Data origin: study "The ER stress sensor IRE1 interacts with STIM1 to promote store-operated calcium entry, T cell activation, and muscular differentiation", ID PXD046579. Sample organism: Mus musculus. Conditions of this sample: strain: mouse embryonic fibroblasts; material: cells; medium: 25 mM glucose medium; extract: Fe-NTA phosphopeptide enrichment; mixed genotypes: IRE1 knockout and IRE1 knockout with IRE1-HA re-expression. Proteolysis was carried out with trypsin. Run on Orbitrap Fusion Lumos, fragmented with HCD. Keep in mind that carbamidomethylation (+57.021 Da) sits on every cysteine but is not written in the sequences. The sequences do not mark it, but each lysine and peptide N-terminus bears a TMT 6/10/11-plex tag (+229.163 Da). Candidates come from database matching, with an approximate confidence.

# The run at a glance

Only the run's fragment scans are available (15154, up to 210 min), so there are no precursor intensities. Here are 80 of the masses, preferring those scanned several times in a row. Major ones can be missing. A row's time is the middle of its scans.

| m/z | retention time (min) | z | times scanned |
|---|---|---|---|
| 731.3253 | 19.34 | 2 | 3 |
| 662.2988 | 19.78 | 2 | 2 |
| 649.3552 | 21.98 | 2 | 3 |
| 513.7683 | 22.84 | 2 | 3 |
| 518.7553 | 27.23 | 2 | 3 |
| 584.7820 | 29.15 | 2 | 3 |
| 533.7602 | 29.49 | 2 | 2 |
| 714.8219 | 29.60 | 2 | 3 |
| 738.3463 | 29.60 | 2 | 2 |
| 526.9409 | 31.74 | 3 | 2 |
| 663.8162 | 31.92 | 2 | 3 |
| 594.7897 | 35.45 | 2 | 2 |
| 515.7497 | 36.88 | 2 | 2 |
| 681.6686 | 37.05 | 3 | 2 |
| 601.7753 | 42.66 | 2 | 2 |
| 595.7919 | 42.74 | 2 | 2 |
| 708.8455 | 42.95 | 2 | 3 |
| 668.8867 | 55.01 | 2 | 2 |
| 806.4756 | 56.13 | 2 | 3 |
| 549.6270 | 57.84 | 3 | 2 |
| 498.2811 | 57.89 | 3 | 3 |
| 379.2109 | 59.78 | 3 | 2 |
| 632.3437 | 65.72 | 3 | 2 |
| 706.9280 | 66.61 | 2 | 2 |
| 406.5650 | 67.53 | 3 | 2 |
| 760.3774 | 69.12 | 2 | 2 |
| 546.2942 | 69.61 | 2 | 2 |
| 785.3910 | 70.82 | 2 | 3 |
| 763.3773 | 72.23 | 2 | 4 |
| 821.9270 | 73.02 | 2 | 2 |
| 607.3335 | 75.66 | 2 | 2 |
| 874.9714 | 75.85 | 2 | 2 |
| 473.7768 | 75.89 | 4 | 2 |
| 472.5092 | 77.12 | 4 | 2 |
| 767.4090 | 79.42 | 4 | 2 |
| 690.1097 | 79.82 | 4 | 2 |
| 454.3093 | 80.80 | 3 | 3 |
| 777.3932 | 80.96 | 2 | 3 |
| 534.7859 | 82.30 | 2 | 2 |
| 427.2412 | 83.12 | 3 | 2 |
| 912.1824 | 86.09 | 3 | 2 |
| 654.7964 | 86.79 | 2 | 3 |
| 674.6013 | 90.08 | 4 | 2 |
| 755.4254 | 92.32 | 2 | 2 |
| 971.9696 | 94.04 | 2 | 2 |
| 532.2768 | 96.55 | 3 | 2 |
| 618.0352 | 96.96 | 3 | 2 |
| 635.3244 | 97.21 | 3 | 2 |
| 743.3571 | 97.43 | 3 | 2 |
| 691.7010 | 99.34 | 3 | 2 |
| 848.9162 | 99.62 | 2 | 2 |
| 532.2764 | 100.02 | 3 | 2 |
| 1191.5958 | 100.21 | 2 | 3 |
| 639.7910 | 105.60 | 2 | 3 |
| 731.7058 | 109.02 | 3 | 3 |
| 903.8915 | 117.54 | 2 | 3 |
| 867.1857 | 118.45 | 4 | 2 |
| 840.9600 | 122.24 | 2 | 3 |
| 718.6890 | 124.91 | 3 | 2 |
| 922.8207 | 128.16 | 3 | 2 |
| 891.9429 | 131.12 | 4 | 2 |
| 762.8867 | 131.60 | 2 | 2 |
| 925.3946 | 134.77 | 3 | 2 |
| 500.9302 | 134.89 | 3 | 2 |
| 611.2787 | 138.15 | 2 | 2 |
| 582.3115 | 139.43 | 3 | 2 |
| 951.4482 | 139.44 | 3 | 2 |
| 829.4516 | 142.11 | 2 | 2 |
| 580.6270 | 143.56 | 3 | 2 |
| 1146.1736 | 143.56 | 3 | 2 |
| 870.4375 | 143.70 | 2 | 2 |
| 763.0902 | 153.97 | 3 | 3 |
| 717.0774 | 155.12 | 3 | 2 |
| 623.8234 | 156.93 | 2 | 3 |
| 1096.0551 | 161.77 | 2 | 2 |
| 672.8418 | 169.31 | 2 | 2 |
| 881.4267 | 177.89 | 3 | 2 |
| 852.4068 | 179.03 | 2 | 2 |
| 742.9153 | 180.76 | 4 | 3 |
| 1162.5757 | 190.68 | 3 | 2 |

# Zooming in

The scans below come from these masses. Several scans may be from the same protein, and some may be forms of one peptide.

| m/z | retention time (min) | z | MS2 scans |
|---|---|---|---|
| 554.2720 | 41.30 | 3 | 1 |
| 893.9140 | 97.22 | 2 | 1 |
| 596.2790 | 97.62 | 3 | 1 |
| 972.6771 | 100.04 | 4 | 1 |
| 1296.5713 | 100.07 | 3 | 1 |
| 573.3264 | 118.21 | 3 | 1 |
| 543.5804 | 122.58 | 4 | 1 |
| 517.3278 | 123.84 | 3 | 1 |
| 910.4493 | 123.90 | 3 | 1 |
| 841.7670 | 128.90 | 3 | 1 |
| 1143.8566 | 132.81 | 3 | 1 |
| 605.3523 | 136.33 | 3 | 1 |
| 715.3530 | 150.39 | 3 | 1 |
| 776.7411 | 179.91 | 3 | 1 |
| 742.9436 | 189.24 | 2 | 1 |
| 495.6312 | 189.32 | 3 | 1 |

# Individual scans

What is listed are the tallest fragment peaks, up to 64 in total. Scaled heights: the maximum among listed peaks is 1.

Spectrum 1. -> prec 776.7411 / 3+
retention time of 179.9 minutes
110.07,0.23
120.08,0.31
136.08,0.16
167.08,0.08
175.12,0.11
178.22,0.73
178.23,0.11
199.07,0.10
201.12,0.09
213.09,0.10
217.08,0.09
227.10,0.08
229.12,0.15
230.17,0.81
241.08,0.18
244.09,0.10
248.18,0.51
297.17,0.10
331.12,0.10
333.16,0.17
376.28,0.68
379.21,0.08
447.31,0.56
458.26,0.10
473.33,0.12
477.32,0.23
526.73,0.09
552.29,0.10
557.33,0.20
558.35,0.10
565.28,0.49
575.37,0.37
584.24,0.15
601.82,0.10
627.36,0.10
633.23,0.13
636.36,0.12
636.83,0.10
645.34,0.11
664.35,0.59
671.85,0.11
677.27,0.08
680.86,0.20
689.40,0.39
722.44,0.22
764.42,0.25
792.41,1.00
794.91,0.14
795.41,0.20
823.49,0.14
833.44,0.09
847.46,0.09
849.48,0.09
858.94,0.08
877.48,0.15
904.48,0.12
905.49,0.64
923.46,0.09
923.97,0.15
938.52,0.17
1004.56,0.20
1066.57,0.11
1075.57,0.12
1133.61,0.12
Identified fragments: 376.28 (y1+) | 447.31 (y2+) | 575.37 (y3+) | 722.44 (y4+) | 823.49 (y5+) | 938.52 (y6+) | 1066.57 (y8+) | 565.28 (b3+) | 664.35 (b4+) | 792.41 (b5+) | 905.49 (b6+) | 1004.56 (b7+) | 1133.61 (b8+) | 558.35 (y3-NH3+) | 636.36 (a4+) | 764.42 (a5+) | 199.07 (int DT-H2O) | 201.12 (int VE-CO) | 217.08 (int DT) | 229.12 (int VE) | 244.09 (int GAD) | 120.08 (imm F) | 136.08 (imm Y) | 230.17 (intact tag)
Best match: DYGVQLVEEGADTFQAK
P(correct): 99%

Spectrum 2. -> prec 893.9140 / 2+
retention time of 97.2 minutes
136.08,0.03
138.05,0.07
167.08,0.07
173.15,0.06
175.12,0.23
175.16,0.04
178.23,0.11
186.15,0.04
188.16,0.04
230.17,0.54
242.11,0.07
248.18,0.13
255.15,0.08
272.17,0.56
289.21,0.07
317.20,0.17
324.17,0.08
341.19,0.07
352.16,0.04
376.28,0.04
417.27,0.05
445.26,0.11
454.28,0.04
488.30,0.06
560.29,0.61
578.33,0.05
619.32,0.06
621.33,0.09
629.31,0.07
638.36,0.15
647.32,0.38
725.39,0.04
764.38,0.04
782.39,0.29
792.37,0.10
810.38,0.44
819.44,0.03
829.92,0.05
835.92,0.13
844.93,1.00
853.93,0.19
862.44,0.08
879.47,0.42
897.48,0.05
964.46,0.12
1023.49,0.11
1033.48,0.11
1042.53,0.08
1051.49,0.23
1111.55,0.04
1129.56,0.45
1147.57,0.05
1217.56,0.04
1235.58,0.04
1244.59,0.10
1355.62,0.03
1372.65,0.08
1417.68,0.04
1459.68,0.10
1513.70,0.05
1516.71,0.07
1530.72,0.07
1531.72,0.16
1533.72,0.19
Identified fragments: 175.12 (y1+) | 272.17 (y2+) | 317.20 (b1+) | 445.26 (b2+) | 560.29 (b3+) | 647.32 (b4+) | 810.38 (b5+) | 964.46 (b7+) | 1051.49 (b8+) | 1235.58 (b10+) | 255.15 (y2-NH3+) | 341.19 (y3-H3PO4+) | 454.28 (y4-H3PO4+) | 638.36 (y6-H3PO4+) | 725.39 (y7-H3PO4+) | 879.47 (y9-H3PO4+) | 1042.53 (y10-H3PO4+) | 1129.56 (y11-H3PO4+) | 1244.59 (y12-H3PO4+) | 1372.65 (y13-H3PO4+) | 629.31 (b4-H2O+) | 792.37 (b5-H2O+) | 1033.48 (b8-H2O+) | 1217.56 (b10-H2O+) | 1417.68 (b12-H3PO4+) | 289.21 (a1+) | 417.27 (a2+) | 619.32 (a4+) | 782.39 (a5+) | 1023.49 (a8+) | 844.93 (parent-H3PO4++) | 242.11 (int PGS) | 136.08 (imm Y) | 230.17 (intact tag)
Best match: SQDSYPGSPSLS(ph)PR
P(correct): 99%

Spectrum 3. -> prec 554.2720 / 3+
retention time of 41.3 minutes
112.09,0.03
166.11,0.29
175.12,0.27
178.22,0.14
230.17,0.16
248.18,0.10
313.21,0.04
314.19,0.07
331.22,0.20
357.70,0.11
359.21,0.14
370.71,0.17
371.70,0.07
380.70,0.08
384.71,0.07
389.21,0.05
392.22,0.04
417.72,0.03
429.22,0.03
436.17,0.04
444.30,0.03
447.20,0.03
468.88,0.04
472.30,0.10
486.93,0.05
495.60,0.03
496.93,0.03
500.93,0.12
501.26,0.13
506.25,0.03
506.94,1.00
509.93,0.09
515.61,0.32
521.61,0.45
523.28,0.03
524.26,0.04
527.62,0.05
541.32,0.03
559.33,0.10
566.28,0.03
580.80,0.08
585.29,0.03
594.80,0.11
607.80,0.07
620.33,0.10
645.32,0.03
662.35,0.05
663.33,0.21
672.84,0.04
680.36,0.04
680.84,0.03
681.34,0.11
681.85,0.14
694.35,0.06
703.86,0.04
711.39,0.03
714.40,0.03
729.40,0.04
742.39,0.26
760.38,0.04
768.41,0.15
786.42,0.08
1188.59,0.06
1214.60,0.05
Identified fragments: 175.12 (y1+) | 331.22 (y2+) | 166.11 (y2++) | 680.36 (y5+) | 389.21 (y6++) | 417.72 (y7++) | 359.21 (b1+) | 472.30 (b2+) | 559.33 (b3+) | 313.21 (y2-H2O+) | 314.19 (y2-NH3+) | 429.22 (y3-NH3+) | 566.28 (y4-NH3+) | 662.35 (y5-H2O+) | 663.33 (y5-NH3+) | 760.38 (y6-NH3+) | 380.70 (y6-NH3++) | 541.32 (b3-H2O+) | 729.40 (b5-H3PO4+) | 786.42 (b6-H3PO4+) | 444.30 (a2+) | 521.61 (parent-H3PO4+++) | 447.20 (int PPHD) | 506.25 (int PHDR) | 112.09 (imm R-NH3) | 230.17 (intact tag)
Best match: ELSTS(ph)GPPHDRR
P(correct): 70%
Alternatives: ELST(ph)SGPPHDRR, 25%
These differ only in where the modification sits.

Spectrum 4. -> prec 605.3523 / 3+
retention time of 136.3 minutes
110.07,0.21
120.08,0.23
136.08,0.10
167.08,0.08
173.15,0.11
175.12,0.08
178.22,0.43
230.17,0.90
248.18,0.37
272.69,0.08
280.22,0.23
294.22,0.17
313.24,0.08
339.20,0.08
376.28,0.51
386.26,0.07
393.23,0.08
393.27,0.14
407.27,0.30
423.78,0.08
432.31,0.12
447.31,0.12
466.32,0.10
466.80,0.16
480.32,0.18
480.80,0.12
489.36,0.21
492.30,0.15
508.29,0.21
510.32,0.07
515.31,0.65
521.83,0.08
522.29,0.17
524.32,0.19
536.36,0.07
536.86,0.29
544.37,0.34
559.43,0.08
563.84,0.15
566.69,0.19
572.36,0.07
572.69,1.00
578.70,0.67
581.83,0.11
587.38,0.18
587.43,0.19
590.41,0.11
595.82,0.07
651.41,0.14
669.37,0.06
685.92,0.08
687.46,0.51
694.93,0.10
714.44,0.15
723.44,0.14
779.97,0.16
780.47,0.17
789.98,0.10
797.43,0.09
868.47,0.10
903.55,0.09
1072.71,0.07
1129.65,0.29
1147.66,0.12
Identified fragments: 376.28 (y1+) | 489.36 (y2+) | 590.41 (y3+) | 687.46 (y4+) | 587.43 (b1+) | 294.22 (b1++) | 407.27 (b3++) | 480.80 (b4++) | 903.55 (y6-H3PO4+) | 1129.65 (y8-H3PO4+) | 515.31 (b5-H3PO4++) | 563.84 (b6-H3PO4++) | 559.43 (a1+) | 572.69 (parent-H3PO4+++) | 120.08 (imm F) | 230.17 (intact tag)
Best match: KPEFS(ph)PTLK
P(correct): 99%

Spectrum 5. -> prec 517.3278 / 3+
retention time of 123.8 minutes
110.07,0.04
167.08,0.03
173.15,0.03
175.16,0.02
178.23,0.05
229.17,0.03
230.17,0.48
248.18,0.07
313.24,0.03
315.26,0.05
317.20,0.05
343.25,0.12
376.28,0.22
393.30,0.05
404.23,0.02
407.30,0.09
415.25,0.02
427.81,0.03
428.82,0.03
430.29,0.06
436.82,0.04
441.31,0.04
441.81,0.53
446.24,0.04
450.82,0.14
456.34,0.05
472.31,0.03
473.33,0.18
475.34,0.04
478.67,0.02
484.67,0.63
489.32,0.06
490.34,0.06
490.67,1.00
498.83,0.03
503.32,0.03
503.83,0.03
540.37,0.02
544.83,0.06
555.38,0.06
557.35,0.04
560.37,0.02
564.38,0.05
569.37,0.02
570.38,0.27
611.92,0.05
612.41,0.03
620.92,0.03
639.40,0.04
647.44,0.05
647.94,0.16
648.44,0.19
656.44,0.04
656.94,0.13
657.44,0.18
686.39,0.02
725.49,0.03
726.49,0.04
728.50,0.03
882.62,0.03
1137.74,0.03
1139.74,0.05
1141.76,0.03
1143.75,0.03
Identified fragments: 376.28 (y1+) | 473.33 (y2+) | 570.38 (y3+) | 343.25 (b1+) | 456.34 (b2+) | 407.30 (b3++) | 639.40 (y4-H3PO4+) | 498.83 (y5-H3PO4++) | 555.38 (y6-H3PO4++) | 882.62 (b4-H3PO4+) | 441.81 (b4-H3PO4++) | 490.34 (b5-H3PO4++) | 315.26 (a1+) | 484.67 (parent-H3PO4+++) | 230.17 (intact tag)
Best match: LLKS(ph)PPK
P(correct): 99%

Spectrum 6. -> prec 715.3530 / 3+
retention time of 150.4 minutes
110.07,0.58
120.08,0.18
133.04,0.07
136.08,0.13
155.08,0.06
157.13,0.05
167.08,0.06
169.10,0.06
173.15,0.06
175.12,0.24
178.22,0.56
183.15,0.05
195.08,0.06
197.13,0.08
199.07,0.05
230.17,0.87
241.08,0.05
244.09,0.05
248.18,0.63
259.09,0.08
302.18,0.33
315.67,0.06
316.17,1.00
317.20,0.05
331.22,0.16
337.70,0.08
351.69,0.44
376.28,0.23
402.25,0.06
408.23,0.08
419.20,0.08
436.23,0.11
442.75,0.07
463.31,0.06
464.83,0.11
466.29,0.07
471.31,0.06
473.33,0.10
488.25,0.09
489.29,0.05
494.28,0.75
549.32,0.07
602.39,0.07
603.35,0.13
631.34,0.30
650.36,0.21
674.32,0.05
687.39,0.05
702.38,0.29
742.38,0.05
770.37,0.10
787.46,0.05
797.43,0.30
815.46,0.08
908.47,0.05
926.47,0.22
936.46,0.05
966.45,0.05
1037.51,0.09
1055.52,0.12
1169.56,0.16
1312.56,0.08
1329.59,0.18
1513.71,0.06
Identified fragments: 175.12 (y1+) | 436.23 (y3+) | 549.32 (y4+) | 650.36 (y5+) | 797.43 (y6+) | 926.47 (y7+) | 1055.52 (y8+) | 1169.56 (y9+) | 1329.59 (y10+) | 1513.71 (y12+) | 331.22 (b1+) | 494.28 (b2+) | 631.34 (b3+) | 316.17 (b3++) | 702.38 (b4+) | 351.69 (b4++) | 815.46 (b5+) | 408.23 (b5++) | 488.25 (b6++) | 674.32 (b9++) | 419.20 (y3-NH3+) | 908.47 (y7-H2O+) | 1037.51 (y8-H2O+) | 1312.56 (y10-NH3+) | 466.29 (a2+) | 603.35 (a3+) | 787.46 (a5+) | 241.08 (int EE-H2O) | 244.09 (int NE) | 259.09 (int EE) | 110.07 (imm H) | 120.08 (imm F) | 133.04 (imm C(cam)) | 136.08 (imm Y) | 230.17 (intact tag)
Best match: TYHALCNEEFTIFNR
P(correct): 99%

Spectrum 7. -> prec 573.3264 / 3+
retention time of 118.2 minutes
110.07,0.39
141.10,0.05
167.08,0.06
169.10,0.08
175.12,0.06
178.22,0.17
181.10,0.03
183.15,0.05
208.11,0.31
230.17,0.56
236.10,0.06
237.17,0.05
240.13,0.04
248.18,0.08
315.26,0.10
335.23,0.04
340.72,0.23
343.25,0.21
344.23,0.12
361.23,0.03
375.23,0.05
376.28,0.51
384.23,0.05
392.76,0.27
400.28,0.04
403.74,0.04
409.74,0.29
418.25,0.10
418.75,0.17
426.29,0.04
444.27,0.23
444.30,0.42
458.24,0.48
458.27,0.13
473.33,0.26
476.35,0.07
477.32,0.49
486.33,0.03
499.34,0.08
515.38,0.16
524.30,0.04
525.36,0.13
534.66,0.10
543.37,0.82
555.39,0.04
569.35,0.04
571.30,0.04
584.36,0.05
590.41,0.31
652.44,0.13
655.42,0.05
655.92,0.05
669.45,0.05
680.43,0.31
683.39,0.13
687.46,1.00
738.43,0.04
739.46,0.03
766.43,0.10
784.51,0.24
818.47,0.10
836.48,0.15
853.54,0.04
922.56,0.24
Identified fragments: 376.28 (y1+) | 477.32 (y2+) | 590.41 (y3+) | 687.46 (y4+) | 344.23 (y4++) | 784.51 (y5+) | 392.76 (y5++) | 343.25 (b1+) | 444.30 (b2+) | 543.37 (b3+) | 680.43 (b4+) | 340.72 (b4++) | 384.23 (b5++) | 669.45 (y4-H2O+) | 335.23 (y4-H2O++) | 853.54 (y6-H3PO4+) | 426.29 (b2-H2O+) | 525.36 (b3-H2O+) | 375.23 (b5-H2O++) | 836.48 (b6-H3PO4+) | 418.75 (b6-H3PO4++) | 315.26 (a1+) | 515.38 (a3+) | 652.44 (a4+) | 110.07 (imm H) | 230.17 (intact tag)
Best match: ITVHSS(ph)PPLTK
P(correct): 85%
Alternatives: ITVHS(ph)SPPLTK, 10%
These differ only in where the modification sits.

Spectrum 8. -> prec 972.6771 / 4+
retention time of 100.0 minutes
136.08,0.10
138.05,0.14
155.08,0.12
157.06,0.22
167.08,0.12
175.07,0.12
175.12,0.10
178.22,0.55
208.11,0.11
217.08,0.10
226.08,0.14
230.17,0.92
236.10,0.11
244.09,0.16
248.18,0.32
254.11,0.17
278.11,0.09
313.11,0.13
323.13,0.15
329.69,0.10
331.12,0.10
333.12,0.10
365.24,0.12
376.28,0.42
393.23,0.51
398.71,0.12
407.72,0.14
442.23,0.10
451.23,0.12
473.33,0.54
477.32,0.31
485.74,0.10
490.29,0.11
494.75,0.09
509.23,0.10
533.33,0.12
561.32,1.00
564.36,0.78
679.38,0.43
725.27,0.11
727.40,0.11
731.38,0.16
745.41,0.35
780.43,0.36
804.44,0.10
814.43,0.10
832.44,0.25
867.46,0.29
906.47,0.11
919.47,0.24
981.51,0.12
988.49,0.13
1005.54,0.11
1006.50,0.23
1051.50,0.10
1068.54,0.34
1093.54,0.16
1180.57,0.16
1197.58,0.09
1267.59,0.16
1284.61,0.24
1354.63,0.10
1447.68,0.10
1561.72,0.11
Identified fragments: 376.28 (y1+) | 477.32 (y2+) | 564.36 (y3+) | 679.38 (y4+) | 780.43 (y5+) | 867.46 (y6+) | 981.51 (y7+) | 1068.54 (y8+) | 1197.58 (y9+) | 1284.61 (y10+) | 1447.68 (y11+) | 1561.72 (y12+) | 393.23 (b1+) | 490.29 (b2+) | 561.32 (b3+) | 745.41 (b5+) | 832.44 (b6+) | 919.47 (b7+) | 1006.50 (b8+) | 1093.54 (b9+) | 1180.57 (b10+) | 1267.59 (b11+) | 1354.63 (b12+) | 1051.50 (y8-NH3+) | 727.40 (b5-H2O+) | 814.43 (b6-H2O+) | 988.49 (b8-H2O+) | 365.24 (a1+) | 533.33 (a3+) | 804.44 (a6+) | 157.06 (int SS-H2O) | 175.07 (int SS) | 217.08 (int SE) | 278.11 (int NY) | 313.11 (int ESN-H2O) | 331.12 (int ESN) | 136.08 (imm Y) | 230.17 (intact tag)
Best match: YPAPSSSSSSSSSSSSSS(ph)PSSVNYSESNSTDSTK
P(correct): 35%
Alternatives: YPAPSSSSSSSSSS(ph)SSSSPSSVNYSESNSTDSTK, 10%; YPAPSSSSSSSSS(ph)SSSSSPSSVNYSESNSTDSTK, 10%; YPAPSSSSSSSSSSS(ph)SSSPSSVNYSESNSTDSTK, 10%; something else, 35%
These differ only in where the modification sits.

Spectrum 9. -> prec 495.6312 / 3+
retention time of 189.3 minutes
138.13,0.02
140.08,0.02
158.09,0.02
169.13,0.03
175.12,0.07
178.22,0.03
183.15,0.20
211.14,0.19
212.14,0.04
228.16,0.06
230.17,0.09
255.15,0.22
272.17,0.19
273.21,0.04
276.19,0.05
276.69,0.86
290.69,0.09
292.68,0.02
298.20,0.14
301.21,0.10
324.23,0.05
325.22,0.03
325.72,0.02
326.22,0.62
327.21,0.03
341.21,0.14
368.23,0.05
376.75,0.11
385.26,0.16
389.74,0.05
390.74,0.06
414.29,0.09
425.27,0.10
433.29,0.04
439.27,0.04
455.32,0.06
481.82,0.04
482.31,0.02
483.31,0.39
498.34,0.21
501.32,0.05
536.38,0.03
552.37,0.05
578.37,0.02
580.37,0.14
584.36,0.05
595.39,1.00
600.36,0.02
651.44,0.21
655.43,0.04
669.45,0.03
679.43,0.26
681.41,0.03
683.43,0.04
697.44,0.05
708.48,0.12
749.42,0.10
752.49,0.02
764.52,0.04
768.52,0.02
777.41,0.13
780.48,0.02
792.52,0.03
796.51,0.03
Identified fragments: 175.12 (y1+) | 272.17 (y2+) | 385.26 (y3+) | 498.34 (y4+) | 595.39 (y5+) | 298.20 (y5++) | 708.48 (y6+) | 301.21 (b1+) | 414.29 (b2+) | 777.41 (b5+) | 158.09 (y1-NH3+) | 255.15 (y2-NH3+) | 368.23 (y3-NH3+) | 578.37 (y5-NH3+) | 483.31 (b3-H3PO4+) | 580.37 (b4-H3PO4+) | 679.43 (b5-H3PO4+) | 792.52 (b6-H3PO4+) | 273.21 (a1+) | 749.42 (a5+) | 183.15 (int IP-CO) | 211.14 (int IP) | 324.23 (int IPI) | 230.17 (intact tag)
Best match: ALS(ph)PVIPIIPR
P(correct): 99%

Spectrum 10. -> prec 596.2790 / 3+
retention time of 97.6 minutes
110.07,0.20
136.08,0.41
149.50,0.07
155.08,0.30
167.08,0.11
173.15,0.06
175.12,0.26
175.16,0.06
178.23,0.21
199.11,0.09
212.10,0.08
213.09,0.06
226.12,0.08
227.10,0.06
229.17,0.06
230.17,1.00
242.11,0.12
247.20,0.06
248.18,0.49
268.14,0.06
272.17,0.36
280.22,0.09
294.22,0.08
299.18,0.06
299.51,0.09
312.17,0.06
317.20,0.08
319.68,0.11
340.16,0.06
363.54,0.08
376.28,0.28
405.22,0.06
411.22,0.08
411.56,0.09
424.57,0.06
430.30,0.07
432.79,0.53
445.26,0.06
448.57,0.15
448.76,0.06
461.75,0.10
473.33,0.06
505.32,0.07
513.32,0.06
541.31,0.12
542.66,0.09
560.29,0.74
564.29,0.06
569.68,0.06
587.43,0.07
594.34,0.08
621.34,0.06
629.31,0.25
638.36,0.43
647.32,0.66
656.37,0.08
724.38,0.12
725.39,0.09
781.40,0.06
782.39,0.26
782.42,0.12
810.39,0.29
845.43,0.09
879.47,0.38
Same neutral mass as scan 2, in a different charge state and at about the same time. The peaks in common include scan 2's b1+, b2+, b3+, b4+, b5+, y1+ and y2+.
Identified fragments: 175.12 (y1+) | 272.17 (y2+) | 317.20 (b1+) | 445.26 (b2+) | 560.29 (b3+) | 647.32 (b4+) | 810.39 (b5+) | 541.31 (y5-H3PO4+) | 638.36 (y6-H3PO4+) | 319.68 (y6-H3PO4++) | 725.39 (y7-H3PO4+) | 782.42 (y8-H3PO4+) | 879.47 (y9-H3PO4+) | 629.31 (b4-H2O+) | 782.39 (a5+) | 155.08 (int PG) | 242.11 (int PGS) | 136.08 (imm Y) | 230.17 (intact tag)
Best match: SQDSYPGSPSLS(ph)PR
P(correct): 85%
Alternatives: SQDSYPGSPS(ph)LSPR, 10%
These differ only in where the modification sits.

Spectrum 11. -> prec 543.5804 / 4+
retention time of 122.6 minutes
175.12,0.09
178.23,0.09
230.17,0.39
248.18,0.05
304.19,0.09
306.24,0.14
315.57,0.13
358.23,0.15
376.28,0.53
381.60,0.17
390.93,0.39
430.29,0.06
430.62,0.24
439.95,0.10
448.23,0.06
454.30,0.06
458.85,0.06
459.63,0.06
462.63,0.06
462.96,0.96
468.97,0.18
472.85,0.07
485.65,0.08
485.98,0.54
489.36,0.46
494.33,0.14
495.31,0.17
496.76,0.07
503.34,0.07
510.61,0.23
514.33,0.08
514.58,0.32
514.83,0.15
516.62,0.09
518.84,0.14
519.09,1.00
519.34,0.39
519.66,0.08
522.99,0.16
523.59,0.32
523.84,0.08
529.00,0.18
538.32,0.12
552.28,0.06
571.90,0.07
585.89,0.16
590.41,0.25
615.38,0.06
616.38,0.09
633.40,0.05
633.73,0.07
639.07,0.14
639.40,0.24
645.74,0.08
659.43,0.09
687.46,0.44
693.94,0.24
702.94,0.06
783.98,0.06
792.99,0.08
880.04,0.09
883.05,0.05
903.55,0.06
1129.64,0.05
Relative to scan 4, the neutral mass is about 357.26 Da heavier. The peaks in common include that scan's y1+, y2+, y3+ and y4+. Shifted by that mass, divided by the ion's charge: scan 4's b1++ to 472.85 (b2++ here), b3++ to 585.89 (b4++ here), b4++ to 659.43 (b5++ here).
Identified fragments: 376.28 (y1+) | 489.36 (y2+) | 590.41 (y3+) | 687.46 (y4+) | 472.85 (b2++) | 315.57 (b2+++) | 585.89 (b4++) | 390.93 (b4+++) | 659.43 (b5++) | 439.95 (b5+++) | 903.55 (y6-H3PO4+) | 1129.64 (y8-H3PO4+) | 693.94 (b6-H3PO4++) | 792.99 (b8-H3PO4++) | 519.09 (parent-H3PO4++++) | 230.17 (intact tag) | 519.34 (parent-H3PO4++++ 13C)
Best match: KKPEFS(ph)PTLK
P(correct): 99%

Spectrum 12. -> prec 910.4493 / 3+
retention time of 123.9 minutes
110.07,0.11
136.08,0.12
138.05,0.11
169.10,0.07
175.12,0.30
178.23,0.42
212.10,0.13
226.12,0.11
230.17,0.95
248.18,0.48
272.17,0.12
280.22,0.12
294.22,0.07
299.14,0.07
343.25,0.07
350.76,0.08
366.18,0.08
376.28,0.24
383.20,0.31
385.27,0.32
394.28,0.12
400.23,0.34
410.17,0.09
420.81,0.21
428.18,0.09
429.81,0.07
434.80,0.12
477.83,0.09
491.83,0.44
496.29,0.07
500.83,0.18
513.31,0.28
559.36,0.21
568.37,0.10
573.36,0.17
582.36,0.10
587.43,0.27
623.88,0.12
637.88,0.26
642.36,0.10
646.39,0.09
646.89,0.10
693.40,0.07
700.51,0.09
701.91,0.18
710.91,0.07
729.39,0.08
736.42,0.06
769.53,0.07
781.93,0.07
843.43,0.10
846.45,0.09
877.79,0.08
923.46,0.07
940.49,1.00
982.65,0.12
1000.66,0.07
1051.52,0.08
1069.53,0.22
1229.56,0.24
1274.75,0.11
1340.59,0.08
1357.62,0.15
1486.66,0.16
Identified fragments: 175.12 (y1+) | 400.23 (y3+) | 513.31 (y4+) | 642.36 (y5+) | 729.39 (y6+) | 843.43 (y7+) | 940.49 (y8+) | 1069.53 (y9+) | 1229.56 (y10+) | 1357.62 (y11+) | 1486.66 (y12+) | 587.43 (b1+) | 294.22 (b1++) | 700.51 (b2+) | 350.76 (b2++) | 383.20 (y3-NH3+) | 496.29 (y4-NH3+) | 923.46 (y8-NH3+) | 1051.52 (y9-H2O+) | 1340.59 (y11-NH3+) | 769.53 (b3-H3PO4+) | 385.27 (b3-H3PO4++) | 434.80 (b4-H3PO4++) | 982.65 (b5-H3PO4+) | 491.83 (b5-H3PO4++) | 573.36 (b6-H3PO4++) | 1274.75 (b7-H3PO4+) | 637.88 (b7-H3PO4++) | 701.91 (b8-H3PO4++) | 781.93 (b9-H3PO4++) | 846.45 (b10-H3PO4++) | 877.79 (parent-H3PO4+++) | 212.10 (int PN) | 226.12 (int PQ) | 299.14 (int PNS) | 428.18 (int EPNS) | 136.08 (imm Y) | 230.17 (intact tag)
Best match: KLS(ph)VNYEQCEPNSELPQR
P(correct): 99%

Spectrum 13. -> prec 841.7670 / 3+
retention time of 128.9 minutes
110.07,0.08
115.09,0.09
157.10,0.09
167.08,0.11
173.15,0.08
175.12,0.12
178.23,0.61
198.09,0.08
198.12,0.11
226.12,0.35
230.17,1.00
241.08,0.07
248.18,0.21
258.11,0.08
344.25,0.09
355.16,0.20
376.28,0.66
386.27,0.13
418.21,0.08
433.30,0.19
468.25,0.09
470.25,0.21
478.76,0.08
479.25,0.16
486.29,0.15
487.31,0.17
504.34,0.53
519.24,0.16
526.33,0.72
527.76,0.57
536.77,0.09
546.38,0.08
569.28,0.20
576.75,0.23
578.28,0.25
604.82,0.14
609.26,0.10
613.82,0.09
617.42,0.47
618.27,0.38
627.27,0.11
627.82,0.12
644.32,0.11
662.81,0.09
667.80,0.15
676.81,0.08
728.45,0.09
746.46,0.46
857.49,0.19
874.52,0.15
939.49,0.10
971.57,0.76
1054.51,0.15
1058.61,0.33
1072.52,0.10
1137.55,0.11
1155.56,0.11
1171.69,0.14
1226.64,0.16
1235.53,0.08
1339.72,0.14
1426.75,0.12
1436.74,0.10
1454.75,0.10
Identified fragments: 376.28 (y1+) | 504.34 (y2+) | 617.42 (y3+) | 746.46 (y4+) | 874.52 (y5+) | 971.57 (y6+) | 486.29 (y6++) | 1058.61 (y7+) | 1171.69 (y8+) | 386.27 (b1+) | 418.21 (b5++) | 519.24 (b7++) | 576.75 (b8++) | 627.27 (b9++) | 676.81 (b10++) | 487.31 (y2-NH3+) | 728.45 (y4-H2O+) | 857.49 (y5-NH3+) | 526.33 (b3-H3PO4+) | 939.49 (b7-H3PO4+) | 470.25 (b7-H3PO4++) | 1054.51 (b8-H3PO4+) | 527.76 (b8-H3PO4++) | 1155.56 (b9-H3PO4+) | 1235.53 (b9-H2O+) | 578.28 (b9-H3PO4++) | 618.27 (b9-H2O++) | 627.82 (b10-H3PO4++) | 667.80 (b10-H2O++) | 1454.75 (b12-H3PO4+) | 198.12 (int PQ-CO) | 226.12 (int PQ) | 258.11 (int QE) | 355.16 (int PQE) | 468.25 (int PQEL) | 230.17 (intact tag)
Best match: RAS(ph)PNSDDTVLSPQELQK
P(correct): 95%

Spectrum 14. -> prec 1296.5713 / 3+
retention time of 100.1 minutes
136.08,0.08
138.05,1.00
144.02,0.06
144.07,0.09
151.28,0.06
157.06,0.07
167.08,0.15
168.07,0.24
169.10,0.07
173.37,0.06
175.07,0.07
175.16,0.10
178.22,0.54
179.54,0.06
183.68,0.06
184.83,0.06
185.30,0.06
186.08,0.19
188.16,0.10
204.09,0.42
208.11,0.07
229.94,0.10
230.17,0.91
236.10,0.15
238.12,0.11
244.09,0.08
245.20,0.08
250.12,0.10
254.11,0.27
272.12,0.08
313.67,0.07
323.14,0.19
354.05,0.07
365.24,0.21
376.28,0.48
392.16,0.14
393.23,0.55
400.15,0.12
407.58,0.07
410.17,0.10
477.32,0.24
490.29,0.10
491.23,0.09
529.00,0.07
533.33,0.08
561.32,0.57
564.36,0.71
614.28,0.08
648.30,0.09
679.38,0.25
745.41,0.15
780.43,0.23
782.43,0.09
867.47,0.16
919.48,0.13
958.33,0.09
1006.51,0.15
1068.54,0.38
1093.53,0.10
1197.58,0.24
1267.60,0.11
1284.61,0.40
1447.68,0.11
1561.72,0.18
Identified fragments: 376.28 (y1+) | 477.32 (y2+) | 564.36 (y3+) | 679.38 (y4+) | 780.43 (y5+) | 867.47 (y6+) | 1068.54 (y8+) | 1197.58 (y9+) | 1284.61 (y10+) | 1447.68 (y11+) | 1561.72 (y12+) | 393.23 (b1+) | 490.29 (b2+) | 561.32 (b3+) | 745.41 (b5+) | 919.48 (b7+) | 1006.51 (b8+) | 1093.53 (b9+) | 1267.60 (b11+) | 365.24 (a1+) | 533.33 (a3+) | 157.06 (int SS-H2O) | 169.10 (int PA) | 175.07 (int SS) | 254.11 (int PSS-H2O) | 272.12 (int PSS) | 648.30 (int PSSVNY) | 136.08 (imm Y) | 230.17 (intact tag)
Best match: YPAPSSSSSSSSSSSSSS(ph)PSSVNYSESNSTDSTK
P(correct): 30%
Alternatives: YPAPSSSSSSSSS(ph)SSSSSPSSVNYSESNSTDSTK, 10%; YPAPSSSSSSSSSS(ph)SSSSPSSVNYSESNSTDSTK, 10%; YPAPSSSSSSSSSSSSSSPS(ph)SVNYSESNSTDSTK, 5%; something else, 45%
These differ only in where the modification sits.

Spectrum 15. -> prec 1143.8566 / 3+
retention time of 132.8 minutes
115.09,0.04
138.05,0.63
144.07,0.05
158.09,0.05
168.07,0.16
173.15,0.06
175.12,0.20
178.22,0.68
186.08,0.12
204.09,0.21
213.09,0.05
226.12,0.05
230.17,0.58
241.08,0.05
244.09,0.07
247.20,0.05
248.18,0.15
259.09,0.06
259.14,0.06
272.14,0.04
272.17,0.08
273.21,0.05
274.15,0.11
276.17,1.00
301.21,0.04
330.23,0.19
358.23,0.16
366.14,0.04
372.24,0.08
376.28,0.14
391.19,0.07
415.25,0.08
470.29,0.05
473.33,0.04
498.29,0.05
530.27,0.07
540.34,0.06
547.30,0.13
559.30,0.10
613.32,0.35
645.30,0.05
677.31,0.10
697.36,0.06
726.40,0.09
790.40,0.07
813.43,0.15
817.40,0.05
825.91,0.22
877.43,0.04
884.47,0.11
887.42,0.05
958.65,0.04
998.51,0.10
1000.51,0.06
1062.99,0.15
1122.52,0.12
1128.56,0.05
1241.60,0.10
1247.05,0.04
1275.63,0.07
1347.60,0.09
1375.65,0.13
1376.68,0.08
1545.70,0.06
Identified fragments: 175.12 (y1+) | 276.17 (y2+) | 391.19 (y3+) | 547.30 (y4+) | 274.15 (y4++) | 697.36 (y11++) | 825.91 (y13++) | 1062.99 (y17++) | 358.23 (b1+) | 415.25 (b2+) | 677.31 (b4+) | 790.40 (b5+) | 877.43 (b6+) | 158.09 (y1-NH3+) | 259.14 (y2-NH3+) | 530.27 (y4-NH3+) | 645.30 (y5-NH3+) | 887.42 (y7-NH3+) | 1000.51 (y8-NH3+) | 1128.56 (y9-NH3+) | 1275.63 (y10-NH3+) | 1376.68 (y11-NH3+) | 817.40 (y13-NH3++) | 498.29 (b3-CH4SO+) | 613.32 (b4-CH4SO+) | 726.40 (b5-CH4SO+) | 813.43 (b6-CH4SO+) | 884.47 (b7-CH4SO+) | 998.51 (b8-CH4SO+) | 1241.60 (b10-CH4SO+) | 330.23 (a1+) | 1122.52 (parent-CH4SO+++) | 230.17 (intact tag)
Best match: QGM(ox)DLSANQDEETDQETFQLEIDRDTR
P(correct): 90%

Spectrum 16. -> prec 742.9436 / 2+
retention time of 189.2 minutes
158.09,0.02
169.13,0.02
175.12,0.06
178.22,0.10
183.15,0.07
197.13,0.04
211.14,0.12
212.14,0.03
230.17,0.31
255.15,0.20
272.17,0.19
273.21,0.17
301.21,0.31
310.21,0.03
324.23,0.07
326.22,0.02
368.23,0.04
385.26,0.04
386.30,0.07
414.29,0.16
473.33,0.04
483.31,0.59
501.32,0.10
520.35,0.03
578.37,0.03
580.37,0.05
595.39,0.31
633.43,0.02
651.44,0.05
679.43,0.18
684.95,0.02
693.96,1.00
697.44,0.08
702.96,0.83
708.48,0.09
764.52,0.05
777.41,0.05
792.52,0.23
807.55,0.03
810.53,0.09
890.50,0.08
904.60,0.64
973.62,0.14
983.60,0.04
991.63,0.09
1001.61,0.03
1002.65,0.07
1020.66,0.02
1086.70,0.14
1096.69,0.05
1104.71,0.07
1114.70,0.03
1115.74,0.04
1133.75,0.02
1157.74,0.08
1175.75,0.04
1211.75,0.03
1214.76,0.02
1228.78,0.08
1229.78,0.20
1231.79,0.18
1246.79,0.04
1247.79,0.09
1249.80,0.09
Same neutral mass as scan 9, at another charge and at about the same time. Recurring here: that scan's b1+, b2+, b5+, y1+, y2+, y3+, y5+ and y6+.
Identified fragments: 175.12 (y1+) | 272.17 (y2+) | 385.26 (y3+) | 595.39 (y5+) | 708.48 (y6+) | 807.55 (y7+) | 904.60 (y8+) | 301.21 (b1+) | 414.29 (b2+) | 777.41 (b5+) | 890.50 (b6+) | 158.09 (y1-NH3+) | 255.15 (y2-NH3+) | 368.23 (y3-NH3+) | 578.37 (y5-NH3+) | 973.62 (y9-H3PO4+) | 1086.70 (y10-H3PO4+) | 483.31 (b3-H3PO4+) | 580.37 (b4-H3PO4+) | 679.43 (b5-H3PO4+) | 792.52 (b6-H3PO4+) | 1002.65 (b8-H3PO4+) | 1115.74 (b9-H3PO4+) | 273.21 (a1+) | 386.30 (a2+) | 693.96 (parent-H3PO4++) | 169.13 (int PV-CO) | 183.15 (int IP-CO) | 197.13 (int PV) | 211.14 (int IP) | 310.21 (int PVI) | 324.23 (int IPI) | 520.35 (int PVIPI) | 633.43 (int PVIPII) | 230.17 (intact tag)
Best match: ALS(ph)PVIPIIPR
P(correct): 99%

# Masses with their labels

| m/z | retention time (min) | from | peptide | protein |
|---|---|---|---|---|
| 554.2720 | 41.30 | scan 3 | ELSTS(ph)GPPHDRR (site uncertain) | Eif2ak2 |
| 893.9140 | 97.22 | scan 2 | SQDSYPGSPSLS(ph)PR | Ranbp10 |
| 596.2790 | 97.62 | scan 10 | SQDSYPGSPSLS(ph)PR (site uncertain) | Ranbp10 |
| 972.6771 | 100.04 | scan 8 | YPAPSSSSSSSSSSSSSS(ph)PSSVNYSESNSTDSTK (only a guess) | Ranbp10, if the peptide is right |
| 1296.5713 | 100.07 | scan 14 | YPAPSSSSSSSSSSSSSS(ph)PSSVNYSESNSTDSTK (only a guess) | Ranbp10, if the peptide is right |
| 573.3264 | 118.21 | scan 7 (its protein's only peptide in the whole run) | ITVHSS(ph)PPLTK (site uncertain) | Jmjd1c (rests on one peptide) |
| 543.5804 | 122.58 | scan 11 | KKPEFS(ph)PTLK | Orc6 |
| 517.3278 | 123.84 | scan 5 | LLKS(ph)PPK | Eif2ak2 |
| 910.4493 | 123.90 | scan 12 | KLS(ph)VNYEQCEPNSELPQR | Eif2ak2 |
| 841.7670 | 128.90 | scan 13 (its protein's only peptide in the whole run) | RAS(ph)PNSDDTVLSPQELQK | Armcx3 (rests on one peptide) |
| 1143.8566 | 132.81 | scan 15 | QGM(ox)DLSANQDEETDQETFQLEIDRDTR | Fscn1 |
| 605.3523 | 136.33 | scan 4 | KPEFS(ph)PTLK | Orc6 |
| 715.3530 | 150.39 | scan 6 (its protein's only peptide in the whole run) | TYHALCNEEFTIFNR | Stag2 (rests on one peptide) |
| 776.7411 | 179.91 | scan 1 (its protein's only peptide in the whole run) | DYGVQLVEEGADTFQAK | Mrpl15 (rests on one peptide) |
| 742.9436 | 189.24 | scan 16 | ALS(ph)PVIPIIPR | Kmt2d |
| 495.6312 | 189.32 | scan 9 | ALS(ph)PVIPIIPR | Kmt2d |

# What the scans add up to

- Scans 3, 5 and 12: 3 peptides of Interferon-induced, double-stranded RNA-activated protein kinase (Eif2ak2, Q03963). These scans cover residues 28-39, 108-125 and 160-166 of its 515 residues.
- Scans 4 and 11: 2 peptides of Origin recognition complex subunit 6 (Orc6, Q9WUJ8). These scans cover residues 201-210 of its 262 residues.